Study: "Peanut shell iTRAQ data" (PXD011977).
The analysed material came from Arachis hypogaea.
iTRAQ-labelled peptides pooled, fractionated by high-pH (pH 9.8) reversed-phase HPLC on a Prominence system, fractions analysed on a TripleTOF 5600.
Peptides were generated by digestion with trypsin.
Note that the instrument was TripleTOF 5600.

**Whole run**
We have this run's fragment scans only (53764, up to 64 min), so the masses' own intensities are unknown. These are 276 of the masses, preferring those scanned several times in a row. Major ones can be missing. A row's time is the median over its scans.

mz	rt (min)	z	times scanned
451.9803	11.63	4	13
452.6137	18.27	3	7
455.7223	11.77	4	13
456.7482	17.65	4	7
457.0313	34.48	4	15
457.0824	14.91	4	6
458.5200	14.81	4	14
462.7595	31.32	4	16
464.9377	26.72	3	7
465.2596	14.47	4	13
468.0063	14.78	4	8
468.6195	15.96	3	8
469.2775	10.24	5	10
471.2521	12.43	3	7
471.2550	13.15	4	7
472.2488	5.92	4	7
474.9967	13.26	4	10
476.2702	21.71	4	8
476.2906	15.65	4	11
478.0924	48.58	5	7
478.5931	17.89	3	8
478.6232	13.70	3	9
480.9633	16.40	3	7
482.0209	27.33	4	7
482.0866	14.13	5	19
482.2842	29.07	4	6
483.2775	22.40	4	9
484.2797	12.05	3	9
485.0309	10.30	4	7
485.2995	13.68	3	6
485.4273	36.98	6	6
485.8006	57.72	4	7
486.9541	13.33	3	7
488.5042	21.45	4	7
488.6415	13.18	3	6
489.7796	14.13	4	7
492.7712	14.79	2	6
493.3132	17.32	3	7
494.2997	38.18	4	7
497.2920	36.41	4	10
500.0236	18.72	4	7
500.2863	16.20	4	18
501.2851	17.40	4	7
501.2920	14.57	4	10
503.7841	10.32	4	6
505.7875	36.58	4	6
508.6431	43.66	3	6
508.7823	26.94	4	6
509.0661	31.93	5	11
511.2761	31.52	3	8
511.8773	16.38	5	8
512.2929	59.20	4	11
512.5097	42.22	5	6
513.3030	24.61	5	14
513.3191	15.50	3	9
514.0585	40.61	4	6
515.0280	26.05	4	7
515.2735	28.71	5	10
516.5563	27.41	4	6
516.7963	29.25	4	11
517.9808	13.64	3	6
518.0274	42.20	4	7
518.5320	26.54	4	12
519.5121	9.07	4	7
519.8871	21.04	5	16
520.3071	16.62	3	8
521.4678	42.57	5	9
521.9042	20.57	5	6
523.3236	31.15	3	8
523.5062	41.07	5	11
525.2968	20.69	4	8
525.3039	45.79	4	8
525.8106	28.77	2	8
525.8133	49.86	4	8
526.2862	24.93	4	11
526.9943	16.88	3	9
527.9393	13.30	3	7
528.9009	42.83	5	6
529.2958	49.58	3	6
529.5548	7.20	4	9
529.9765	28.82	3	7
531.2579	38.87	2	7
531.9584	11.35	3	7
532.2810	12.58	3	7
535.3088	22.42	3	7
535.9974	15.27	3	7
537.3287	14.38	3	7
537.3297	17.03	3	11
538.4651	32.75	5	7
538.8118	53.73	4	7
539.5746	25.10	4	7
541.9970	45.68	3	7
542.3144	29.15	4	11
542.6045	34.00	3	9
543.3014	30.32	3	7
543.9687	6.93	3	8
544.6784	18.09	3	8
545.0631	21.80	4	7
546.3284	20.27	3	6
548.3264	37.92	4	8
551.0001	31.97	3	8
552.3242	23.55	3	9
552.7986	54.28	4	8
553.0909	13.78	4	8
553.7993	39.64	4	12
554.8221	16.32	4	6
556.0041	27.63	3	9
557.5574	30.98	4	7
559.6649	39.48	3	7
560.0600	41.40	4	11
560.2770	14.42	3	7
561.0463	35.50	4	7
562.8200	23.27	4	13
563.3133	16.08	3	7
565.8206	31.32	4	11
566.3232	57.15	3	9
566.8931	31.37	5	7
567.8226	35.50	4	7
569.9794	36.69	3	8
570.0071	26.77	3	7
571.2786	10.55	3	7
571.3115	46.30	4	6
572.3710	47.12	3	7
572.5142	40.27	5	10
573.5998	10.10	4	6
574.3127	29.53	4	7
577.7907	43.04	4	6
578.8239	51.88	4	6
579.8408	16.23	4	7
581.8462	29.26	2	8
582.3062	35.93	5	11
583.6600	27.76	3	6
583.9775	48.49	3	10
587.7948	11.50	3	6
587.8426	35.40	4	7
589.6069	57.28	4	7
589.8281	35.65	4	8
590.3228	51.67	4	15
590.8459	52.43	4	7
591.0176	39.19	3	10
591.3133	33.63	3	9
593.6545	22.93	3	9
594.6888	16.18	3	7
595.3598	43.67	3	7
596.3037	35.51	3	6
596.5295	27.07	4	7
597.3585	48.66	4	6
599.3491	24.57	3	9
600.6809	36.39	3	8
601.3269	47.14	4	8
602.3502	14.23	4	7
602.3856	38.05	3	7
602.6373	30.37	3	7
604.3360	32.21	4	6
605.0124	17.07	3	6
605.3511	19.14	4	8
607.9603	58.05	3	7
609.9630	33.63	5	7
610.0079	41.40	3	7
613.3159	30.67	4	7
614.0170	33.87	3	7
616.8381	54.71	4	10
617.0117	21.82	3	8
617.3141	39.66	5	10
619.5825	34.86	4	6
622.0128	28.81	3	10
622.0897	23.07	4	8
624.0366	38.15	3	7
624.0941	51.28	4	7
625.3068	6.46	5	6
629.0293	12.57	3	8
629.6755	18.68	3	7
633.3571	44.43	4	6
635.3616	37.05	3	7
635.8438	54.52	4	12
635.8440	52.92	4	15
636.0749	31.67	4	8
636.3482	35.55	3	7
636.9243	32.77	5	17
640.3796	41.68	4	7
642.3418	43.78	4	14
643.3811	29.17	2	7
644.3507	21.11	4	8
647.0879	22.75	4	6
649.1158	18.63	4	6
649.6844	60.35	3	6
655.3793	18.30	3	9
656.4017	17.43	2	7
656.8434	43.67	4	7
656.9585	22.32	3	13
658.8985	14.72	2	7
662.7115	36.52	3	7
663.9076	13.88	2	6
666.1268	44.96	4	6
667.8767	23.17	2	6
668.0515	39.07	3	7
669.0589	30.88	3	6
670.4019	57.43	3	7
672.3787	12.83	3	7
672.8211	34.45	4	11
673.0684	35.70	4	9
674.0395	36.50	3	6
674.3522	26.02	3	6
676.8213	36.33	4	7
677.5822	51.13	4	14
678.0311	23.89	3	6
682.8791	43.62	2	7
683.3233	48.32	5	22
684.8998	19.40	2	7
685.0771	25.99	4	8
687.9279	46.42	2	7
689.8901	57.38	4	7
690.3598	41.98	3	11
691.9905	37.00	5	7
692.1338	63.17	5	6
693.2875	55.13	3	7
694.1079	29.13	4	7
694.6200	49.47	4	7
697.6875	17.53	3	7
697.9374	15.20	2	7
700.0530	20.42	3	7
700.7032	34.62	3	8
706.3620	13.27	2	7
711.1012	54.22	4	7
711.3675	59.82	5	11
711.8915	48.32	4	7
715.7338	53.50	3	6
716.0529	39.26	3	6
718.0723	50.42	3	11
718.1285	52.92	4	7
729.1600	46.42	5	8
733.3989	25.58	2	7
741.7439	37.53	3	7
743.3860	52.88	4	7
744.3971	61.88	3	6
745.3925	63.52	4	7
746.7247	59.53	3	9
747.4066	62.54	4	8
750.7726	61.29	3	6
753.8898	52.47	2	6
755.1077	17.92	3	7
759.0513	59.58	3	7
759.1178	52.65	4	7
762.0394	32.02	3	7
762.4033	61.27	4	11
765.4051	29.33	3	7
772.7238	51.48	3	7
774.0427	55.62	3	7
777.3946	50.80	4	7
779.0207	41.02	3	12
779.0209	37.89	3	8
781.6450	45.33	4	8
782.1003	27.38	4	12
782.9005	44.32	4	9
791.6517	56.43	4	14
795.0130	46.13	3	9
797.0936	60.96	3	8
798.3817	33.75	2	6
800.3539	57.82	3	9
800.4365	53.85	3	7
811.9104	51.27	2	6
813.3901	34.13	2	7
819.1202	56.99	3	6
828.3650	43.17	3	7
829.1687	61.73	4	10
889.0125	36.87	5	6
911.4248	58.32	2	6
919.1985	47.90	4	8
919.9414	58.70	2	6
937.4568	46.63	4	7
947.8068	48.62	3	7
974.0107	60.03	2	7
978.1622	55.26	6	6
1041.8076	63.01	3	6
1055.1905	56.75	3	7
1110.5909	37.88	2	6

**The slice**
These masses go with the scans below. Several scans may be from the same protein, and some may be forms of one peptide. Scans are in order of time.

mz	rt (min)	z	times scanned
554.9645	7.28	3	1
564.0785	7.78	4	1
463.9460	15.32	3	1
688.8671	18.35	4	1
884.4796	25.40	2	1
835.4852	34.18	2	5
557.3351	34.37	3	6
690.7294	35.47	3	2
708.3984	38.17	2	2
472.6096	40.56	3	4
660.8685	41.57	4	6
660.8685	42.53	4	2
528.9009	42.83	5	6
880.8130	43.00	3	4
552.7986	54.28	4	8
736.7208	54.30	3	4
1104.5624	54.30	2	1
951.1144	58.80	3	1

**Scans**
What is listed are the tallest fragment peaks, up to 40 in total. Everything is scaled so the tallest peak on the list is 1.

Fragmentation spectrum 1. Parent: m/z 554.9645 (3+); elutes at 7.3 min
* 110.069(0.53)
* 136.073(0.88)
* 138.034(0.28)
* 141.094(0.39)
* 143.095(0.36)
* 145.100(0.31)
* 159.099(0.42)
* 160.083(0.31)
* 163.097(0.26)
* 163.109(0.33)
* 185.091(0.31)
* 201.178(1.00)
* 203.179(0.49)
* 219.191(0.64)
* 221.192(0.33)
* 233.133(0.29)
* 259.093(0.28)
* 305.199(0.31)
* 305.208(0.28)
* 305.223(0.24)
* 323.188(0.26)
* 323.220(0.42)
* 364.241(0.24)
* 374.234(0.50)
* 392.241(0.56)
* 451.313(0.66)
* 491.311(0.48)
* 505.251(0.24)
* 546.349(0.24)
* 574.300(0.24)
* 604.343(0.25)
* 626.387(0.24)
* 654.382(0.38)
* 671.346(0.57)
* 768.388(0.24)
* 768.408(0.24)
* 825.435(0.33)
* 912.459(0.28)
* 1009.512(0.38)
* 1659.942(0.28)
Possible sequences:
- (itraq8)-SVYPSGPPSQPSR | very high, 99%
Protein: Thioredoxin domain-containing protein (Ahy_B03g063408, A0A444ZXN5)
Marked peaks: 136.073 -> imm Y, 392.241 -> b1, 491.311 -> b2, 505.251 -> y10(2+), 574.300 -> y5, 626.387 -> a3, 654.382 -> b3, 671.346 -> y6, 768.408 -> y7, 825.435 -> y8, 912.459 -> y9, 1009.512 -> y10

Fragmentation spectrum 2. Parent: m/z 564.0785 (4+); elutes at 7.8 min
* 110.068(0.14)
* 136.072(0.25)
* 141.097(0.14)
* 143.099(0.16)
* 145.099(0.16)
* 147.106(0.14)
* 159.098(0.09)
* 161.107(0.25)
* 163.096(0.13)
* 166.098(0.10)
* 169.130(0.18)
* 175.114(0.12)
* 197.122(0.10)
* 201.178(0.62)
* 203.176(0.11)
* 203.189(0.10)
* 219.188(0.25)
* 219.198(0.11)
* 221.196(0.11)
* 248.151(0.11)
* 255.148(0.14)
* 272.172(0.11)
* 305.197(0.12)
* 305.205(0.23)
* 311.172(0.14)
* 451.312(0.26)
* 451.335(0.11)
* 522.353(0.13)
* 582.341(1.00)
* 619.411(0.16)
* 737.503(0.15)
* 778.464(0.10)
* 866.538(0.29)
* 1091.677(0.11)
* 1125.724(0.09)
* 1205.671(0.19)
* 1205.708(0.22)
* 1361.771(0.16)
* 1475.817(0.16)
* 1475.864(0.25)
Possible sequences:
- (itraq8)-K(itraq8)EPQNVGNPVPVNPR | high, 90%
Protein: GBF-interacting protein 1 N-terminal domain-containing protein (DS421_19g647170, A0A6B9V6C6)
Marked peaks: 255.148 -> y2-NH3, 272.172 -> y2, 311.172 -> NPV internal, 582.341 -> y5, 737.503 -> b1, 778.464 -> y7, 1091.677 -> b4, 1205.708 -> b5, 1475.864 -> b8

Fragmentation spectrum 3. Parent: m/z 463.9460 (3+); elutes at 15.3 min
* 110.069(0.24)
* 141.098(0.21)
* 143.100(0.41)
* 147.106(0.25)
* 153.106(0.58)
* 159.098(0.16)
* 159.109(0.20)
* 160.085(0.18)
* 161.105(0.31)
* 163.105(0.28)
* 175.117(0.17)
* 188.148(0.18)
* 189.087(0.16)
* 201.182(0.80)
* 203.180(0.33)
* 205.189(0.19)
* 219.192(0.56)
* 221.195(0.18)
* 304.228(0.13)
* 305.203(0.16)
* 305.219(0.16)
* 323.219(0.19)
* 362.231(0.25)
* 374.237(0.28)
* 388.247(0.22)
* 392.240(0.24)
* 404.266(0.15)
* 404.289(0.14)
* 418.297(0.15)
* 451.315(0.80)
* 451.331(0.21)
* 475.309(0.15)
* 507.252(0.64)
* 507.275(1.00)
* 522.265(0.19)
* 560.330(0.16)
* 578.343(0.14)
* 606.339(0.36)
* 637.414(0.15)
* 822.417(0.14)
Possible sequences:
- (itraq8)-SDVFSVK(itraq8) | moderate, 65%
- other | very low, 35%
Protein: SHSP domain-containing protein (Ahy_A03g016068, A0A445E271), if the peptide is right
Marked peaks: 392.240 -> b1, 451.315 -> y1, 507.275 -> b2, 578.343 -> a3, 606.339 -> b3, 637.414 -> y3, 822.417 -> b5-H2O

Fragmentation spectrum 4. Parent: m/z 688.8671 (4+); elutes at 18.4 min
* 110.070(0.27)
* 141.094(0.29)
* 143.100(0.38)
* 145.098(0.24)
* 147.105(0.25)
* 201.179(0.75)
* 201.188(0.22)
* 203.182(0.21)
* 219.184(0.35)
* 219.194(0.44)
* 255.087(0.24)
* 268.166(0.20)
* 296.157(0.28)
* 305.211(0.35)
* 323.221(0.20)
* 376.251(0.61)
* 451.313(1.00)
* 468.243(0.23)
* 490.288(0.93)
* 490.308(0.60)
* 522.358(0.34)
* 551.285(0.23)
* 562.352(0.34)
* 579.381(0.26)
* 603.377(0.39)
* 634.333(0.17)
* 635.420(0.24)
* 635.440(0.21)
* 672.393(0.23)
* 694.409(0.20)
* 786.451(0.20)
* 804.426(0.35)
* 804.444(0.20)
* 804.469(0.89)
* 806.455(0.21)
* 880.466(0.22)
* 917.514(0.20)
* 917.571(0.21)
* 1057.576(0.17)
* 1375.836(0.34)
Possible sequences:
- (itraq8)-ANISNLTGVQGATNVQGEDQK(itraq8) | high, 90%
Protein: fructose-bisphosphatase (Ahy_A04g019694, A0A445DGE4)
Marked peaks: 305.211 -> cleaved tag, 376.251 -> b1, 451.313 -> y1, 490.288 -> b2, 562.352 -> y2-NH3, 579.381 -> y2, 603.377 -> b3, 672.393 -> b4-H2O, 694.409 -> y3, 786.451 -> b5-H2O, 804.444 -> b5, 880.466 -> y5, 1057.576 -> b8-H2O

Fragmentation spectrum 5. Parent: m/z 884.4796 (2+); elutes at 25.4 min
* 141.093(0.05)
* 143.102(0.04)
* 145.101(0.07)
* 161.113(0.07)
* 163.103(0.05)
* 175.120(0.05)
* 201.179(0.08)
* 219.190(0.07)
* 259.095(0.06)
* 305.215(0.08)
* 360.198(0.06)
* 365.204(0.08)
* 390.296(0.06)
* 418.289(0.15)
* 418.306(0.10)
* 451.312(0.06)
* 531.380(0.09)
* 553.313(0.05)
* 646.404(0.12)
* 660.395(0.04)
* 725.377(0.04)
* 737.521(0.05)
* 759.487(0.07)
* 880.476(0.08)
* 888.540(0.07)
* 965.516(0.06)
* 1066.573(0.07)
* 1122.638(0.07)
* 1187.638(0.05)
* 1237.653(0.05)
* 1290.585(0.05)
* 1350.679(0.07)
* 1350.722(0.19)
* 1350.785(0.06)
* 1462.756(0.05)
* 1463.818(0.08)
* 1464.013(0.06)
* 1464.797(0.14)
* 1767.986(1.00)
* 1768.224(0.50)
Possible sequences:
- (itraq8)-ILDIEPTEIHQR | very high, 99%
Protein: fructose-bisphosphatase (Ahy_A04g019694, A0A445DGE4)
Marked peaks: 175.120 -> y1, 305.215 -> cleaved tag, 390.296 -> a1, 418.289 -> b1, 531.380 -> b2, 553.313 -> y4, 646.404 -> b3, 759.487 -> b4, 880.476 -> y7, 888.540 -> b5, 1350.722 -> y11, 1767.986 -> precursor

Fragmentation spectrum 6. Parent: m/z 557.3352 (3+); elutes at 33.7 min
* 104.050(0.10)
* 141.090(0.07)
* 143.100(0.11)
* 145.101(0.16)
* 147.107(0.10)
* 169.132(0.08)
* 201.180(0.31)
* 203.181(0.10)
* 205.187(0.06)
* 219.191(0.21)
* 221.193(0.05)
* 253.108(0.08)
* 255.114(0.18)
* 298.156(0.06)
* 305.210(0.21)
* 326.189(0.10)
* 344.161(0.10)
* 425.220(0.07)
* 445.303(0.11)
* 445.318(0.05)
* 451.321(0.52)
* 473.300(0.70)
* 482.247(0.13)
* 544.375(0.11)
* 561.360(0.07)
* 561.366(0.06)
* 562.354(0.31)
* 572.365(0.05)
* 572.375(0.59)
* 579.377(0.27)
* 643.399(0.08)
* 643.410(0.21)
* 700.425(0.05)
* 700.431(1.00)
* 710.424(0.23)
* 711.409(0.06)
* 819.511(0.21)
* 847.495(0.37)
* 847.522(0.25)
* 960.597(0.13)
Possible sequences:
- (itraq8)-PAVAGFLMQK(itraq8) | very high, 99%
Protein: Phosphoglycerate kinase (Ahy_B08g090732, A0A444Y0J8)
Marked peaks: 104.050 -> imm M, 445.303 -> a2, 451.321 -> y1, 473.300 -> b2, 544.375 -> a3, 561.366 -> y2-H2O, 562.354 -> y2-NH3, 572.375 -> b3, 579.377 -> y2, 643.410 -> b4, 700.431 -> b5, 710.424 -> y3, 819.511 -> a6, 847.495 -> b6, 960.597 -> b7

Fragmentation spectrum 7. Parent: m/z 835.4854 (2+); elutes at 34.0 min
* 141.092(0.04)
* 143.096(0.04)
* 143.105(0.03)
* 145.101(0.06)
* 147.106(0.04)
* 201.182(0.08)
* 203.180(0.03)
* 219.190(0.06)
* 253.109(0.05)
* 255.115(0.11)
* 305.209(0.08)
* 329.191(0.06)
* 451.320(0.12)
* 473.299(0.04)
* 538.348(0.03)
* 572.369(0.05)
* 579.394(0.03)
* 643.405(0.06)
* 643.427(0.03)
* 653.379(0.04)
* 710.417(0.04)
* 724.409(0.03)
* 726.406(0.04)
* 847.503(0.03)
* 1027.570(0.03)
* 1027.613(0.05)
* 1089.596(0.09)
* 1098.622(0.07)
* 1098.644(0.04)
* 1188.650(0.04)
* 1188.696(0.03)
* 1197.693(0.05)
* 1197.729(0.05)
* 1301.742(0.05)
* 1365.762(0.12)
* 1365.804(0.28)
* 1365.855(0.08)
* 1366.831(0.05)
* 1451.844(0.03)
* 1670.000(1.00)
Same neutral mass as scan 6, in a different charge state and at about the same time. The peaks in common include that scan's b2, b3, b4, b6, y1 and y3.
Possible sequences:
- (itraq8)-PAVAGFLMQK(itraq8) | high, 85%
- other | very low, 15%
Protein: Phosphoglycerate kinase (Ahy_B08g090732, A0A444Y0J8)
Marked peaks: 305.209 -> cleaved tag, 451.320 -> y1, 473.299 -> b2, 572.369 -> b3, 643.405 -> b4, 710.417 -> y3, 847.503 -> b6, 1098.622 -> y7, 1197.693 -> y8

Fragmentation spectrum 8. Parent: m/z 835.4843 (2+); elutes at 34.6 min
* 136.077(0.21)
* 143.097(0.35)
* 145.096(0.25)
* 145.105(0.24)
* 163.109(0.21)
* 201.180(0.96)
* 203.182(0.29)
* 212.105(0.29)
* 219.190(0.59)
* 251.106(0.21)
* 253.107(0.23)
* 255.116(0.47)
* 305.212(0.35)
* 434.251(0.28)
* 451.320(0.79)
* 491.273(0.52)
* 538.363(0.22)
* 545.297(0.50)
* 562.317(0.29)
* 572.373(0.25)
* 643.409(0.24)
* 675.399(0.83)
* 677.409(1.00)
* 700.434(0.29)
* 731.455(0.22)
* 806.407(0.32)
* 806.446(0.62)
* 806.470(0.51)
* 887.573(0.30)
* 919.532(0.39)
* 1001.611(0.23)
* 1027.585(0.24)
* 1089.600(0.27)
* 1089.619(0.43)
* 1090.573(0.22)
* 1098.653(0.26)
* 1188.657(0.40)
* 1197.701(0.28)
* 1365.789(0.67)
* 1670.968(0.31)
Same precursor as scan 7. Recurring here: that scan's b3, b4, y1 and y8.
Possible sequences:
- (itraq8)-PAVAGFLMQK(itraq8) | very high, 99%
Protein: Phosphoglycerate kinase (Ahy_B08g090732, A0A444Y0J8)
Marked peaks: 305.212 -> cleaved tag, 451.320 -> y1, 572.373 -> b3, 643.409 -> b4, 700.434 -> b5, 806.470 -> y4-NH3, 1197.701 -> y8

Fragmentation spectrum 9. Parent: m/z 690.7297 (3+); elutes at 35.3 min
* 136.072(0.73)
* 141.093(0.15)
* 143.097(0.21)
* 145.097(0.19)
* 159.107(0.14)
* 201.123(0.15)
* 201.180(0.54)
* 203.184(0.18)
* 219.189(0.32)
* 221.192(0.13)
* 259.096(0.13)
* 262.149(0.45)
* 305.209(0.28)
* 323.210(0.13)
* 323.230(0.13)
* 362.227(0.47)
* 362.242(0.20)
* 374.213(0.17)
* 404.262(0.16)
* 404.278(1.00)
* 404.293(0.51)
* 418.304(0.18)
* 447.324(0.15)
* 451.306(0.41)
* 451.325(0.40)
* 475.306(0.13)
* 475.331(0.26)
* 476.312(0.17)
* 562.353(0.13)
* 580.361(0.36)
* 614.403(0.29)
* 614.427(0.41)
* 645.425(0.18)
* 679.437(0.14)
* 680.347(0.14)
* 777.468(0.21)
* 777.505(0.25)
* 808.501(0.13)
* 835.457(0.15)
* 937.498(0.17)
Possible sequences:
- (itraq8)-VPLYIGSVEEVEK(itraq8) | very high, 99%
Protein: fructose-bisphosphatase (Ahy_A04g019694, A0A445DGE4)
Marked peaks: 404.278 -> b1, 451.325 -> y1, 562.353 -> y2-H2O, 580.361 -> y2, 614.427 -> b3, 679.437 -> y3, 777.468 -> b4, 937.498 -> y5

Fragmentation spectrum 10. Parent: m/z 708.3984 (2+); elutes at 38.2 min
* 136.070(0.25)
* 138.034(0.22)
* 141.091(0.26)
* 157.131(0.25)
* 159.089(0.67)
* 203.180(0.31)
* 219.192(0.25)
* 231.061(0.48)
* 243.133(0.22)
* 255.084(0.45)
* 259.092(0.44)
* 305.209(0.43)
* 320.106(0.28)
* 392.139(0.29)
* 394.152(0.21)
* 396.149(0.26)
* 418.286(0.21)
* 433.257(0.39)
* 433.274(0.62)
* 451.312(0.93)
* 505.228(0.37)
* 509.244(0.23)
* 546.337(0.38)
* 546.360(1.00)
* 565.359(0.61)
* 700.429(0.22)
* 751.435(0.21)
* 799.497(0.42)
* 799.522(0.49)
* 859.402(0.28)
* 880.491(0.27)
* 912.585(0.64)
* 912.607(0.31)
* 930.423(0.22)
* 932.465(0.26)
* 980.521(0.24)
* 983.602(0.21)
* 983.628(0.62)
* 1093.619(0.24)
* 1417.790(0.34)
Possible sequences:
- (itraq8)-QLPGVLALDDA | very high, 99%
Protein: Phosphoglycerate kinase (Ahy_B08g090732, A0A444Y0J8)
Marked peaks: 320.106 -> y3, 433.274 -> b1, 546.360 -> b2, 700.429 -> b4, 799.497 -> b5, 912.585 -> b6, 983.628 -> b7

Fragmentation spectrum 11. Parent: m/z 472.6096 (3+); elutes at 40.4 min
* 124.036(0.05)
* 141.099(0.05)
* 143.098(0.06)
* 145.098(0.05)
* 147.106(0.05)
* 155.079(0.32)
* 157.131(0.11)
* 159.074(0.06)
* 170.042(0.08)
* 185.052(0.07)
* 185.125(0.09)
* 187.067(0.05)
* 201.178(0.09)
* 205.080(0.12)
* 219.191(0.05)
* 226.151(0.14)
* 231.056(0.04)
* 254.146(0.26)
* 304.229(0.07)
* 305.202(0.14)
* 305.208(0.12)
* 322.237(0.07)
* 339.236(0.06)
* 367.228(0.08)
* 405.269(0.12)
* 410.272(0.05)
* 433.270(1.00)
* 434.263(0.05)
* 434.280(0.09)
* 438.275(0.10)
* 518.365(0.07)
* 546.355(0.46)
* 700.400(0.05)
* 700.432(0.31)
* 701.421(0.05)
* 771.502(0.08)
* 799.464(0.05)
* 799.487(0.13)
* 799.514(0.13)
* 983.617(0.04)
Same neutral mass as scan 10, at another charge, but 2 min later. Shared peaks include scan 10's b1, b2, b4, b5 and b7.
Possible sequences:
- (itraq8)-QLPGVLALDDA | very high, 99%
Protein: Phosphoglycerate kinase (Ahy_B08g090732, A0A444Y0J8)
Marked peaks: 205.080 -> y2, 405.269 -> a1, 433.270 -> b1, 518.365 -> a2, 546.355 -> b2, 700.432 -> b4, 771.502 -> a5, 799.487 -> b5, 983.617 -> b7

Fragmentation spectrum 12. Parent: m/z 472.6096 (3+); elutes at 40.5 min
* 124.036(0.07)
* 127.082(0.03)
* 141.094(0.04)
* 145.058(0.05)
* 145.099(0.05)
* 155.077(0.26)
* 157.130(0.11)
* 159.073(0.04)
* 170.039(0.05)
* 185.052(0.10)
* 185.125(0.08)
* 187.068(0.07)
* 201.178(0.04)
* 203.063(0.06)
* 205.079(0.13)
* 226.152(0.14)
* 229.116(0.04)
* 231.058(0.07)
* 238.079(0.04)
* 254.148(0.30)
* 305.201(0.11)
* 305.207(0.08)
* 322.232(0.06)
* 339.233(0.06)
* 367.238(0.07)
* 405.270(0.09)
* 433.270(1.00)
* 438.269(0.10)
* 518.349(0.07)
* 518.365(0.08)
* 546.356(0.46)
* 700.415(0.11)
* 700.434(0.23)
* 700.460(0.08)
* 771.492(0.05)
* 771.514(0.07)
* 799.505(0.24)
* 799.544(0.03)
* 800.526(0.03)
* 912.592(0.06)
The same precursor as scan 11 and at about the same time. Shared peaks include that scan's b1, b2, b4, b5 and y2.
Possible sequences:
- (itraq8)-QLPGVLALDDA | very high, 99%
Protein: Phosphoglycerate kinase (Ahy_B08g090732, A0A444Y0J8)
Marked peaks: 187.068 -> y2-H2O, 205.079 -> y2, 367.238 -> LPGV internal, 405.270 -> a1, 433.270 -> b1, 518.365 -> a2, 546.356 -> b2, 700.434 -> b4, 799.505 -> b5, 912.592 -> b6

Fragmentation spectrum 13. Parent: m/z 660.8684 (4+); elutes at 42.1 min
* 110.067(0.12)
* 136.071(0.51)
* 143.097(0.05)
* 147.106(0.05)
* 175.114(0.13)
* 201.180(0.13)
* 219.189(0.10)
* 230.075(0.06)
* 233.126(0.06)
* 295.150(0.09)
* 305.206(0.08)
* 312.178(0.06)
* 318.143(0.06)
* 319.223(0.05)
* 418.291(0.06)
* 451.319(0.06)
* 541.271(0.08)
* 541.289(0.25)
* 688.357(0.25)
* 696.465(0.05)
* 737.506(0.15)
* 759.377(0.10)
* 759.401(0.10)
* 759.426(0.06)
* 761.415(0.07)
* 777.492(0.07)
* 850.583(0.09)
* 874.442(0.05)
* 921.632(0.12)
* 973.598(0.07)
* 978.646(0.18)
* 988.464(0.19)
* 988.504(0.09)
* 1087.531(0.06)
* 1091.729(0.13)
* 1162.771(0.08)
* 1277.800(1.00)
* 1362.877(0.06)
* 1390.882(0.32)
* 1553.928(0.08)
Possible sequences:
- (itraq8)-K(itraq8)LAGLADLYVNDAFGTAHR | very high, 99%
Protein: Phosphoglycerate kinase (Ahy_B08g090732, A0A444Y0J8)
Marked peaks: 230.075 -> ND internal, 295.150 -> y2-NH3, 312.178 -> y2, 541.289 -> y5, 688.357 -> y6, 737.506 -> b1, 759.401 -> y7, 777.492 -> b9(2+), 850.583 -> b2, 921.632 -> b3, 978.646 -> b4, 988.464 -> y9, 1087.531 -> y10, 1091.729 -> b5, 1162.771 -> b6, 1277.800 -> b7, 1390.882 -> b8, 1553.928 -> b9

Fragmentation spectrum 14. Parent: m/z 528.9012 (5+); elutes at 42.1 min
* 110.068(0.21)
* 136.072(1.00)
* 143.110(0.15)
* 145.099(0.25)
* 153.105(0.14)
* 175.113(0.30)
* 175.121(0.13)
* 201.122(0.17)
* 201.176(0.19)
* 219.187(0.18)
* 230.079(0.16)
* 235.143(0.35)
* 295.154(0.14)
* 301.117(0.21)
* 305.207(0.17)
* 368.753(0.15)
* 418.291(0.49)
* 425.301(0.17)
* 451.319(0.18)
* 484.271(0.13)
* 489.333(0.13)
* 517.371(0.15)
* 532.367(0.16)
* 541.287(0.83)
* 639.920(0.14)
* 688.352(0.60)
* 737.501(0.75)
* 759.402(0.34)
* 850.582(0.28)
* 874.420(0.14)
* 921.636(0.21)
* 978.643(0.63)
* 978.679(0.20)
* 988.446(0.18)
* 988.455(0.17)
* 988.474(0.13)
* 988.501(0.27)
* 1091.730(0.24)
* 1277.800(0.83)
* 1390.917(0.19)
The same neutral mass as scan 13, in a different charge state and at about the same time. The peaks in common include scan 13's b3, b4, b5, b7, y5, y6, y7 and y9.
Possible sequences:
- (itraq8)-K(itraq8)LAGLADLYVNDAFGTAHR | very high, 99%
Protein: Phosphoglycerate kinase (Ahy_B08g090732, A0A444Y0J8)
Marked peaks: 175.121 -> y1, 230.079 -> ND internal, 295.154 -> y2-NH3, 484.271 -> y4, 541.287 -> y5, 688.352 -> y6, 737.501 -> b1, 759.402 -> y7, 850.582 -> b2, 874.420 -> y8, 921.636 -> b3, 978.643 -> b4, 988.455 -> y9, 1091.730 -> b5, 1277.800 -> b7

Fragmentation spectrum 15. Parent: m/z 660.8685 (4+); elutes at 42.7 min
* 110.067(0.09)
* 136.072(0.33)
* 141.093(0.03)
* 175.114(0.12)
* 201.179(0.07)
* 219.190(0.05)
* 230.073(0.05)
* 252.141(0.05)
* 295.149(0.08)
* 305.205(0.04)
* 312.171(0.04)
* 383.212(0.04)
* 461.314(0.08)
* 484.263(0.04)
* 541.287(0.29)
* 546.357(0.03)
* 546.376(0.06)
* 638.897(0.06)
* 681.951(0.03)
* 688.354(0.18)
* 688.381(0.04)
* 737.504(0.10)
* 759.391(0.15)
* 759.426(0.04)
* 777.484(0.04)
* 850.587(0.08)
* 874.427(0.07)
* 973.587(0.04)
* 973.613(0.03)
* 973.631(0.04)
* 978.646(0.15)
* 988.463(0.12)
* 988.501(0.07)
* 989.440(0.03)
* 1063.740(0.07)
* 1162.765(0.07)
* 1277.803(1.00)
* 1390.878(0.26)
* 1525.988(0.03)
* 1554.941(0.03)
Same precursor as scan 13. Shared peaks include that scan's b6, b7, b8, b9(2+), y5, y6, y7 and y9.
Possible sequences:
- (itraq8)-K(itraq8)LAGLADLYVNDAFGTAHR | very high, 99%
Protein: Phosphoglycerate kinase (Ahy_B08g090732, A0A444Y0J8)
Marked peaks: 295.149 -> y2-NH3, 383.212 -> y3, 461.314 -> b3(2+), 484.263 -> y4, 541.287 -> y5, 546.376 -> b5(2+), 688.354 -> y6, 737.504 -> b1, 759.391 -> y7, 777.484 -> b9(2+), 850.587 -> b2, 874.427 -> y8, 978.646 -> b4, 988.463 -> y9, 1162.765 -> b6, 1277.803 -> b7, 1390.878 -> b8

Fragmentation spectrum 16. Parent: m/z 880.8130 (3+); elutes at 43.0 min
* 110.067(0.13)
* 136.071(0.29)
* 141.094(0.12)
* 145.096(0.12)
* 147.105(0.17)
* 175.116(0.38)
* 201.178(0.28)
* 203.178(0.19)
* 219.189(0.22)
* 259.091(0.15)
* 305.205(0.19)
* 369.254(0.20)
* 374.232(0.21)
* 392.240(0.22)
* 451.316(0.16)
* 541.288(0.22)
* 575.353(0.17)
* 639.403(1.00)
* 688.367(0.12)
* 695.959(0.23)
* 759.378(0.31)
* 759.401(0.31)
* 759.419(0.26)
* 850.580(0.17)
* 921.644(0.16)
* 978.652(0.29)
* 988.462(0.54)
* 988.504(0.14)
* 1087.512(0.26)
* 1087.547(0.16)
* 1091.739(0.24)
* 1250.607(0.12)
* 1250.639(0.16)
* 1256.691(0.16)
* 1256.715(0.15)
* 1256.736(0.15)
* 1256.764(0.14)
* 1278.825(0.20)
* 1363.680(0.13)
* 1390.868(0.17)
The same neutral mass as scan 13, at another charge. Shared peaks include that scan's b3, b4, b5, b8, y5, y7, y9 and y10.
Possible sequences:
- (itraq8)-K(itraq8)LAGLADLYVNDAFGTAHR | very high, 99%
Protein: Phosphoglycerate kinase (Ahy_B08g090732, A0A444Y0J8)
Marked peaks: 175.116 -> y1, 369.254 -> b1(2+), 541.288 -> y5, 639.403 -> b7(2+), 695.959 -> b8(2+), 759.401 -> y7, 850.580 -> b2, 921.644 -> b3, 978.652 -> b4, 988.462 -> y9, 1087.512 -> y10, 1091.739 -> b5, 1250.607 -> y11, 1363.680 -> y12, 1390.868 -> b8

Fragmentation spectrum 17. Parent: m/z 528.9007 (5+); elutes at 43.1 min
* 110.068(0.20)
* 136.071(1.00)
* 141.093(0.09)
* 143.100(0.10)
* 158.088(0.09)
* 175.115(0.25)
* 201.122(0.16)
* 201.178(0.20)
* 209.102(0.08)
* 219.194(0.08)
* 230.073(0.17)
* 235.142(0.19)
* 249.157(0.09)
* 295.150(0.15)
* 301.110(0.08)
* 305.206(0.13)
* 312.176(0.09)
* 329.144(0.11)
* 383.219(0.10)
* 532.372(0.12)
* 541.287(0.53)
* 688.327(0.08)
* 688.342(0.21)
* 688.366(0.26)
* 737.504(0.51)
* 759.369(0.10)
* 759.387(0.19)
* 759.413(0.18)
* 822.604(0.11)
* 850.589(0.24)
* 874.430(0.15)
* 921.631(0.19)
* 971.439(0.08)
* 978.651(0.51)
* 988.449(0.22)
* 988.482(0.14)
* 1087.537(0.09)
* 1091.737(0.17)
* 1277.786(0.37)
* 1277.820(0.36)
Same precursor as scan 14. The peaks in common include that scan's b4, b5, b7, y5, y6, y7, y8 and y9.
Possible sequences:
- (itraq8)-K(itraq8)LAGLADLYVNDAFGTAHR | very high, 99%
Protein: Phosphoglycerate kinase (Ahy_B08g090732, A0A444Y0J8)
Marked peaks: 110.068 -> imm H, 209.102 -> AH internal, 295.150 -> y2-NH3, 312.176 -> y2, 329.144 -> VND internal, 383.219 -> y3, 541.287 -> y5, 688.342 -> y6, 737.504 -> b1, 759.387 -> y7, 822.604 -> a2, 850.589 -> b2, 874.430 -> y8, 921.631 -> b3, 971.439 -> y9-NH3, 978.651 -> b4, 988.449 -> y9, 1087.537 -> y10, 1091.737 -> b5, 1277.820 -> b7

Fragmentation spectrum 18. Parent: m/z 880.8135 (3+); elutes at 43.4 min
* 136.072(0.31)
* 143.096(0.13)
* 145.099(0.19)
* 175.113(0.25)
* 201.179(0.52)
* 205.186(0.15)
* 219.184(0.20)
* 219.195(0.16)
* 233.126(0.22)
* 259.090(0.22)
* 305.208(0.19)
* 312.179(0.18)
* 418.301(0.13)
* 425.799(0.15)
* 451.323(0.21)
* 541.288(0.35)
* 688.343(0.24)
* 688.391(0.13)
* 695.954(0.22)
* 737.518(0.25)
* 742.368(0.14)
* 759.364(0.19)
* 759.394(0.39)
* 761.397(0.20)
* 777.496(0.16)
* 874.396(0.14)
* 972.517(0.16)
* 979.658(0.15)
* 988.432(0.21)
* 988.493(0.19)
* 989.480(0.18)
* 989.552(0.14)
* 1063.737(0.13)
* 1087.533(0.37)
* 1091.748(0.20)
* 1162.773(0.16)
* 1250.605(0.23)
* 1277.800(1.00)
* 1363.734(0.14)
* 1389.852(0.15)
Same precursor as scan 16 and at about the same time. The peaks in common include that scan's b5, b8(2+), y5, y7, y10 and y11.
Possible sequences:
- (itraq8)-K(itraq8)LAGLADLYVNDAFGTAHR | very high, 99%
Protein: Phosphoglycerate kinase (Ahy_B08g090732, A0A444Y0J8)
Marked peaks: 312.179 -> y2, 425.799 -> b2(2+), 541.288 -> y5, 688.343 -> y6, 695.954 -> b8(2+), 737.518 -> b1, 742.368 -> y7-NH3, 759.394 -> y7, 777.496 -> b9(2+), 1087.533 -> y10, 1091.748 -> b5, 1162.773 -> b6, 1250.605 -> y11, 1277.800 -> b7

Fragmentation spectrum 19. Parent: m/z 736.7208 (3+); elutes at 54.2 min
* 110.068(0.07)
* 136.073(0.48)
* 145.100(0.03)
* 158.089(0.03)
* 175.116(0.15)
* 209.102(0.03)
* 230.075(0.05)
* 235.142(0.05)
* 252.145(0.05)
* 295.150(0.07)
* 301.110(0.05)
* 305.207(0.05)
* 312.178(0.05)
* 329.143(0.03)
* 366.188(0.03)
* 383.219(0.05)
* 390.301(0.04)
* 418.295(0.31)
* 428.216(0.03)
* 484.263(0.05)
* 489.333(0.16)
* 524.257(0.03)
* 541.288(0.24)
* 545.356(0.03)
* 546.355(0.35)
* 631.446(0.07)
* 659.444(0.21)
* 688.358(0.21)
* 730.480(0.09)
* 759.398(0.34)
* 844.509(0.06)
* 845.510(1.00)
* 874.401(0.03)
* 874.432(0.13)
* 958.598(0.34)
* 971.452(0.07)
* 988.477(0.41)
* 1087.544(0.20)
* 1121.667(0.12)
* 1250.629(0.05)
Compared with scan 16, the neutral mass is about 432.28 Da lighter. Recurring here: that scan's y1, y5, y7 and y9. Shifted by that mass: that scan's b2 to 418.295 (b1 here), b8 to 958.598 (b7 here).
Possible sequences:
- (itraq8)-LAGLADLYVNDAFGTAHR | very high, 99%
Protein: Phosphoglycerate kinase (Ahy_B08g090732, A0A444Y0J8)
Marked peaks: 136.073 -> imm Y, 158.089 -> y1-NH3, 175.116 -> y1, 295.150 -> y2-NH3, 312.178 -> y2, 366.188 -> y3-NH3, 383.219 -> y3, 390.301 -> a1, 418.295 -> b1, 484.263 -> y4, 489.333 -> b2, 524.257 -> y5-NH3, 541.288 -> y5, 546.355 -> b3, 631.446 -> a4, 659.444 -> b4, 688.358 -> y6, 730.480 -> b5, 759.398 -> y7, 845.510 -> b6, 874.432 -> y8, 958.598 -> b7, 971.452 -> y9-NH3, 988.477 -> y9, 1087.544 -> y10, 1121.667 -> b8

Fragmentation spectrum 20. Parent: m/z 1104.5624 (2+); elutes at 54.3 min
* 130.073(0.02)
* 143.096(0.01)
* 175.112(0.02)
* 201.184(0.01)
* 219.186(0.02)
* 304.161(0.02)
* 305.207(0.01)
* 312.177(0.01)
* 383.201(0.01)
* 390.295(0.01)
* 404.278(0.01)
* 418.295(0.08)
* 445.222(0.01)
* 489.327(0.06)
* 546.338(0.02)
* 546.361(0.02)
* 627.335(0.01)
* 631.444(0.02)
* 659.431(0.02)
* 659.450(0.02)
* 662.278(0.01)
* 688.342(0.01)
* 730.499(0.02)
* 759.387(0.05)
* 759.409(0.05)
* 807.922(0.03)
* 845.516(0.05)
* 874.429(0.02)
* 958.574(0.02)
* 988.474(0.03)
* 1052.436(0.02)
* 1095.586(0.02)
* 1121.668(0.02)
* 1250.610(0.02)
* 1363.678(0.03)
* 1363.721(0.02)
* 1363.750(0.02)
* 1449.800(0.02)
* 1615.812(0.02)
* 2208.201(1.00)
Same neutral mass as scan 19, at another charge and at about the same time. Shared peaks include that scan's b4, b6, b8, y2, y6, y7, y8 and y9.
Possible sequences:
- (itraq8)-LAGLADLYVNDAFGTAHR | very high, 99%
Protein: Phosphoglycerate kinase (Ahy_B08g090732, A0A444Y0J8)
Marked peaks: 312.177 -> y2, 390.295 -> a1, 418.295 -> b1, 489.327 -> b2, 546.361 -> b3, 631.444 -> a4, 659.431 -> b4, 688.342 -> y6, 759.387 -> y7, 845.516 -> b6, 874.429 -> y8, 958.574 -> b7, 988.474 -> y9, 1095.586 -> precursor-H2O(2+), 1121.668 -> b8, 1250.610 -> y11, 1363.678 -> y12, 1449.800 -> b11

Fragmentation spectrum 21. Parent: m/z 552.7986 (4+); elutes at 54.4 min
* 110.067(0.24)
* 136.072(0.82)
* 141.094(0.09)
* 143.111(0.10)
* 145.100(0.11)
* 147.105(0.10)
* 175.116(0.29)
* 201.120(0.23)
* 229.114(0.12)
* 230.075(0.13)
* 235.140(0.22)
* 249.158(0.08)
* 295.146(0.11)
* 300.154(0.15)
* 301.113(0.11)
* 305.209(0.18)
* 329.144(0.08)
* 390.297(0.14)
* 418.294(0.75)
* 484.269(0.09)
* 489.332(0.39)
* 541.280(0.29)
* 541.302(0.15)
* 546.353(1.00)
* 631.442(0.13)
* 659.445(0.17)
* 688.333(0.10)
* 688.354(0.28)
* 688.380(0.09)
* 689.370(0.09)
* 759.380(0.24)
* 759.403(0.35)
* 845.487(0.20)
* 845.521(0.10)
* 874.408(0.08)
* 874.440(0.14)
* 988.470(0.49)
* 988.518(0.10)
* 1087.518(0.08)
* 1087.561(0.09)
The same neutral mass as scan 19, in a different charge state and at about the same time. Shared peaks include that scan's b3, b4, y1, y4, y5, y6, y7 and y9.
Possible sequences:
- (itraq8)-LAGLADLYVNDAFGTAHR | very high, 99%
Protein: Phosphoglycerate kinase (Ahy_B08g090732, A0A444Y0J8)
Marked peaks: 136.072 -> imm Y, 175.116 -> y1, 201.120 -> DL-CO internal, 229.114 -> DL internal, 230.075 -> ND internal, 295.146 -> y2-NH3, 300.154 -> LAD internal, 301.113 -> NDA internal, 305.209 -> cleaved tag, 329.144 -> VND internal, 390.297 -> a1, 418.294 -> b1, 484.269 -> y4, 489.332 -> b2, 541.280 -> y5, 546.353 -> b3, 631.442 -> a4, 659.445 -> b4, 688.354 -> y6, 759.380 -> y7, 845.487 -> b6, 874.408 -> y8, 988.470 -> y9, 1087.518 -> y10

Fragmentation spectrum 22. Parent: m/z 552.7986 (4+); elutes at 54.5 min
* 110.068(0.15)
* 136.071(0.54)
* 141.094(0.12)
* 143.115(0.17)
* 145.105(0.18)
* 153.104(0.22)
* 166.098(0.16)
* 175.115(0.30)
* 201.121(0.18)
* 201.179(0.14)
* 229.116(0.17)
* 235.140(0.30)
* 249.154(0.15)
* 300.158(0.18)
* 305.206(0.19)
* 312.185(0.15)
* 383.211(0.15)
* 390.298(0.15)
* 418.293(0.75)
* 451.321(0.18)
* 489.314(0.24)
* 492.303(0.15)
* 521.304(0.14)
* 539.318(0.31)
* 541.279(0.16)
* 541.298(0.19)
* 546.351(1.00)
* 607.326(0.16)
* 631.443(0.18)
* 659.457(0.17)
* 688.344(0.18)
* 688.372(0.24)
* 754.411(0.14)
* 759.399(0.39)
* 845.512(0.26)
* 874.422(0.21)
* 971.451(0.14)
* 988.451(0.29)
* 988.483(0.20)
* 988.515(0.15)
The same precursor as scan 21 and at about the same time. The peaks in common include that scan's b1, b3, y1, y5, y6, y8 and y9.
Possible sequences:
- (itraq8)-LAGLADLYVNDAFGTAHR | very high, 99%
Protein: Phosphoglycerate kinase (Ahy_B08g090732, A0A444Y0J8)
Marked peaks: 110.068 -> imm H, 175.115 -> y1, 383.211 -> y3, 390.298 -> a1, 418.293 -> b1, 541.279 -> y5, 546.351 -> b3, 688.344 -> y6, 845.512 -> b6, 874.422 -> y8, 988.451 -> y9

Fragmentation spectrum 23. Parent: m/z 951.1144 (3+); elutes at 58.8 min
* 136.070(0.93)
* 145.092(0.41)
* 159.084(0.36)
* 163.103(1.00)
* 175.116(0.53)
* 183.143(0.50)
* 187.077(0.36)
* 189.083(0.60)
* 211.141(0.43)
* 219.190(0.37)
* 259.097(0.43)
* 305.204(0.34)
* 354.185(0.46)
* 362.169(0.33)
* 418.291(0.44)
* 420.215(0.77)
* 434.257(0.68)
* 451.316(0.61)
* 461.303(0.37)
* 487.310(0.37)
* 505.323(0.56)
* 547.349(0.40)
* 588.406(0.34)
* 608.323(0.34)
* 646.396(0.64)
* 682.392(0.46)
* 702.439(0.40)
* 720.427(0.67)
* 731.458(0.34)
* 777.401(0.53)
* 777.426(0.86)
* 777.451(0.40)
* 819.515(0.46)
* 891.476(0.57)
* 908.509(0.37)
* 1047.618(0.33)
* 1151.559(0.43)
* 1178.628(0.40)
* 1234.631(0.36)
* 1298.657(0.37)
Possible sequences:
- (itraq8)-SLSQVLN(deam)MMDQFMENPFLSASR isolated at M+1 | low, 60%
- (itraq8)-SLSQVLN(deam)MMDQ(deam)FMENPFLSASR | very low, 10%
- other | very low, 30%
Protein: SHSP domain-containing protein (Ahy_A03g016068, A0A445E271), if the peptide is right
Marked peaks, taking the likeliest candidate: 175.116 -> y1, 420.215 -> y4, 487.310 -> b2-H2O, 505.323 -> b2, 720.427 -> b4, 777.426 -> y7, 891.476 -> y8, 1047.618 -> b7, 1151.559 -> y10, 1178.628 -> b8

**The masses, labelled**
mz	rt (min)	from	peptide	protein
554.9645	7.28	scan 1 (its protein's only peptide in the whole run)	(itraq8)-SVYPSGPPSQPSR	Thioredoxin domain-containing protein (A0A444ZXN5) (rests on one peptide)
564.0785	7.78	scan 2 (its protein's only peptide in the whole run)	(itraq8)-K(itraq8)EPQNVGNPVPVNPR	GBF-interacting protein 1 N-terminal domain-containing protein (A0A6B9V6C6) (rests on one peptide)
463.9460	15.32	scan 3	(itraq8)-SDVFSVK(itraq8) (uncertain)	SHSP domain-containing protein (A0A445E271), if the peptide is right
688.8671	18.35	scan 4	(itraq8)-ANISNLTGVQGATNVQGEDQK(itraq8)	fructose-bisphosphatase (A0A445DGE4)
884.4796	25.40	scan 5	(itraq8)-ILDIEPTEIHQR	fructose-bisphosphatase (A0A445DGE4)
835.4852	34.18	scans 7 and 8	(itraq8)-PAVAGFLMQK(itraq8)	Phosphoglycerate kinase (A0A444Y0J8)
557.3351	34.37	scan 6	(itraq8)-PAVAGFLMQK(itraq8)	Phosphoglycerate kinase (A0A444Y0J8)
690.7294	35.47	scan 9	(itraq8)-VPLYIGSVEEVEK(itraq8)	fructose-bisphosphatase (A0A445DGE4)
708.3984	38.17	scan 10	(itraq8)-QLPGVLALDDA	Phosphoglycerate kinase (A0A444Y0J8)
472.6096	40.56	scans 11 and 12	(itraq8)-QLPGVLALDDA	Phosphoglycerate kinase (A0A444Y0J8)
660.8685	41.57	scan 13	(itraq8)-K(itraq8)LAGLADLYVNDAFGTAHR	Phosphoglycerate kinase (A0A444Y0J8)
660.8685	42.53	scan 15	(itraq8)-K(itraq8)LAGLADLYVNDAFGTAHR	Phosphoglycerate kinase (A0A444Y0J8)
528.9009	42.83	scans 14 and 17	(itraq8)-K(itraq8)LAGLADLYVNDAFGTAHR	Phosphoglycerate kinase (A0A444Y0J8)
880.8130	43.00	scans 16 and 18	(itraq8)-K(itraq8)LAGLADLYVNDAFGTAHR	Phosphoglycerate kinase (A0A444Y0J8)
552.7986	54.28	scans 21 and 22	(itraq8)-LAGLADLYVNDAFGTAHR	Phosphoglycerate kinase (A0A444Y0J8)
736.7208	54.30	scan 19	(itraq8)-LAGLADLYVNDAFGTAHR	Phosphoglycerate kinase (A0A444Y0J8)
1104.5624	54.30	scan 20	(itraq8)-LAGLADLYVNDAFGTAHR	Phosphoglycerate kinase (A0A444Y0J8)
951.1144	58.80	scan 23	(itraq8)-SLSQVLN(deam)MMDQFMENPFLSASR isolated at M+1 (uncertain)	SHSP domain-containing protein (A0A445E271), if the peptide is right

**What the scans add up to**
- Scans 4, 5 and 9: 3 peptides of fructose-bisphosphatase (Ahy_A04g019694, A0A445DGE4). These scans cover residues 114-134 and 381-405 of its 411 residues.
- Scans 6, 7, 8, 10, 11, 12, 13, 14, 15, 16, 17, 18, 19, 20, 21 and 22: 4 peptides of Phosphoglycerate kinase (Ahy_B08g090732, A0A444Y0J8). These scans cover residues 137-155, 169-178 and 418-428 of its 428 residues.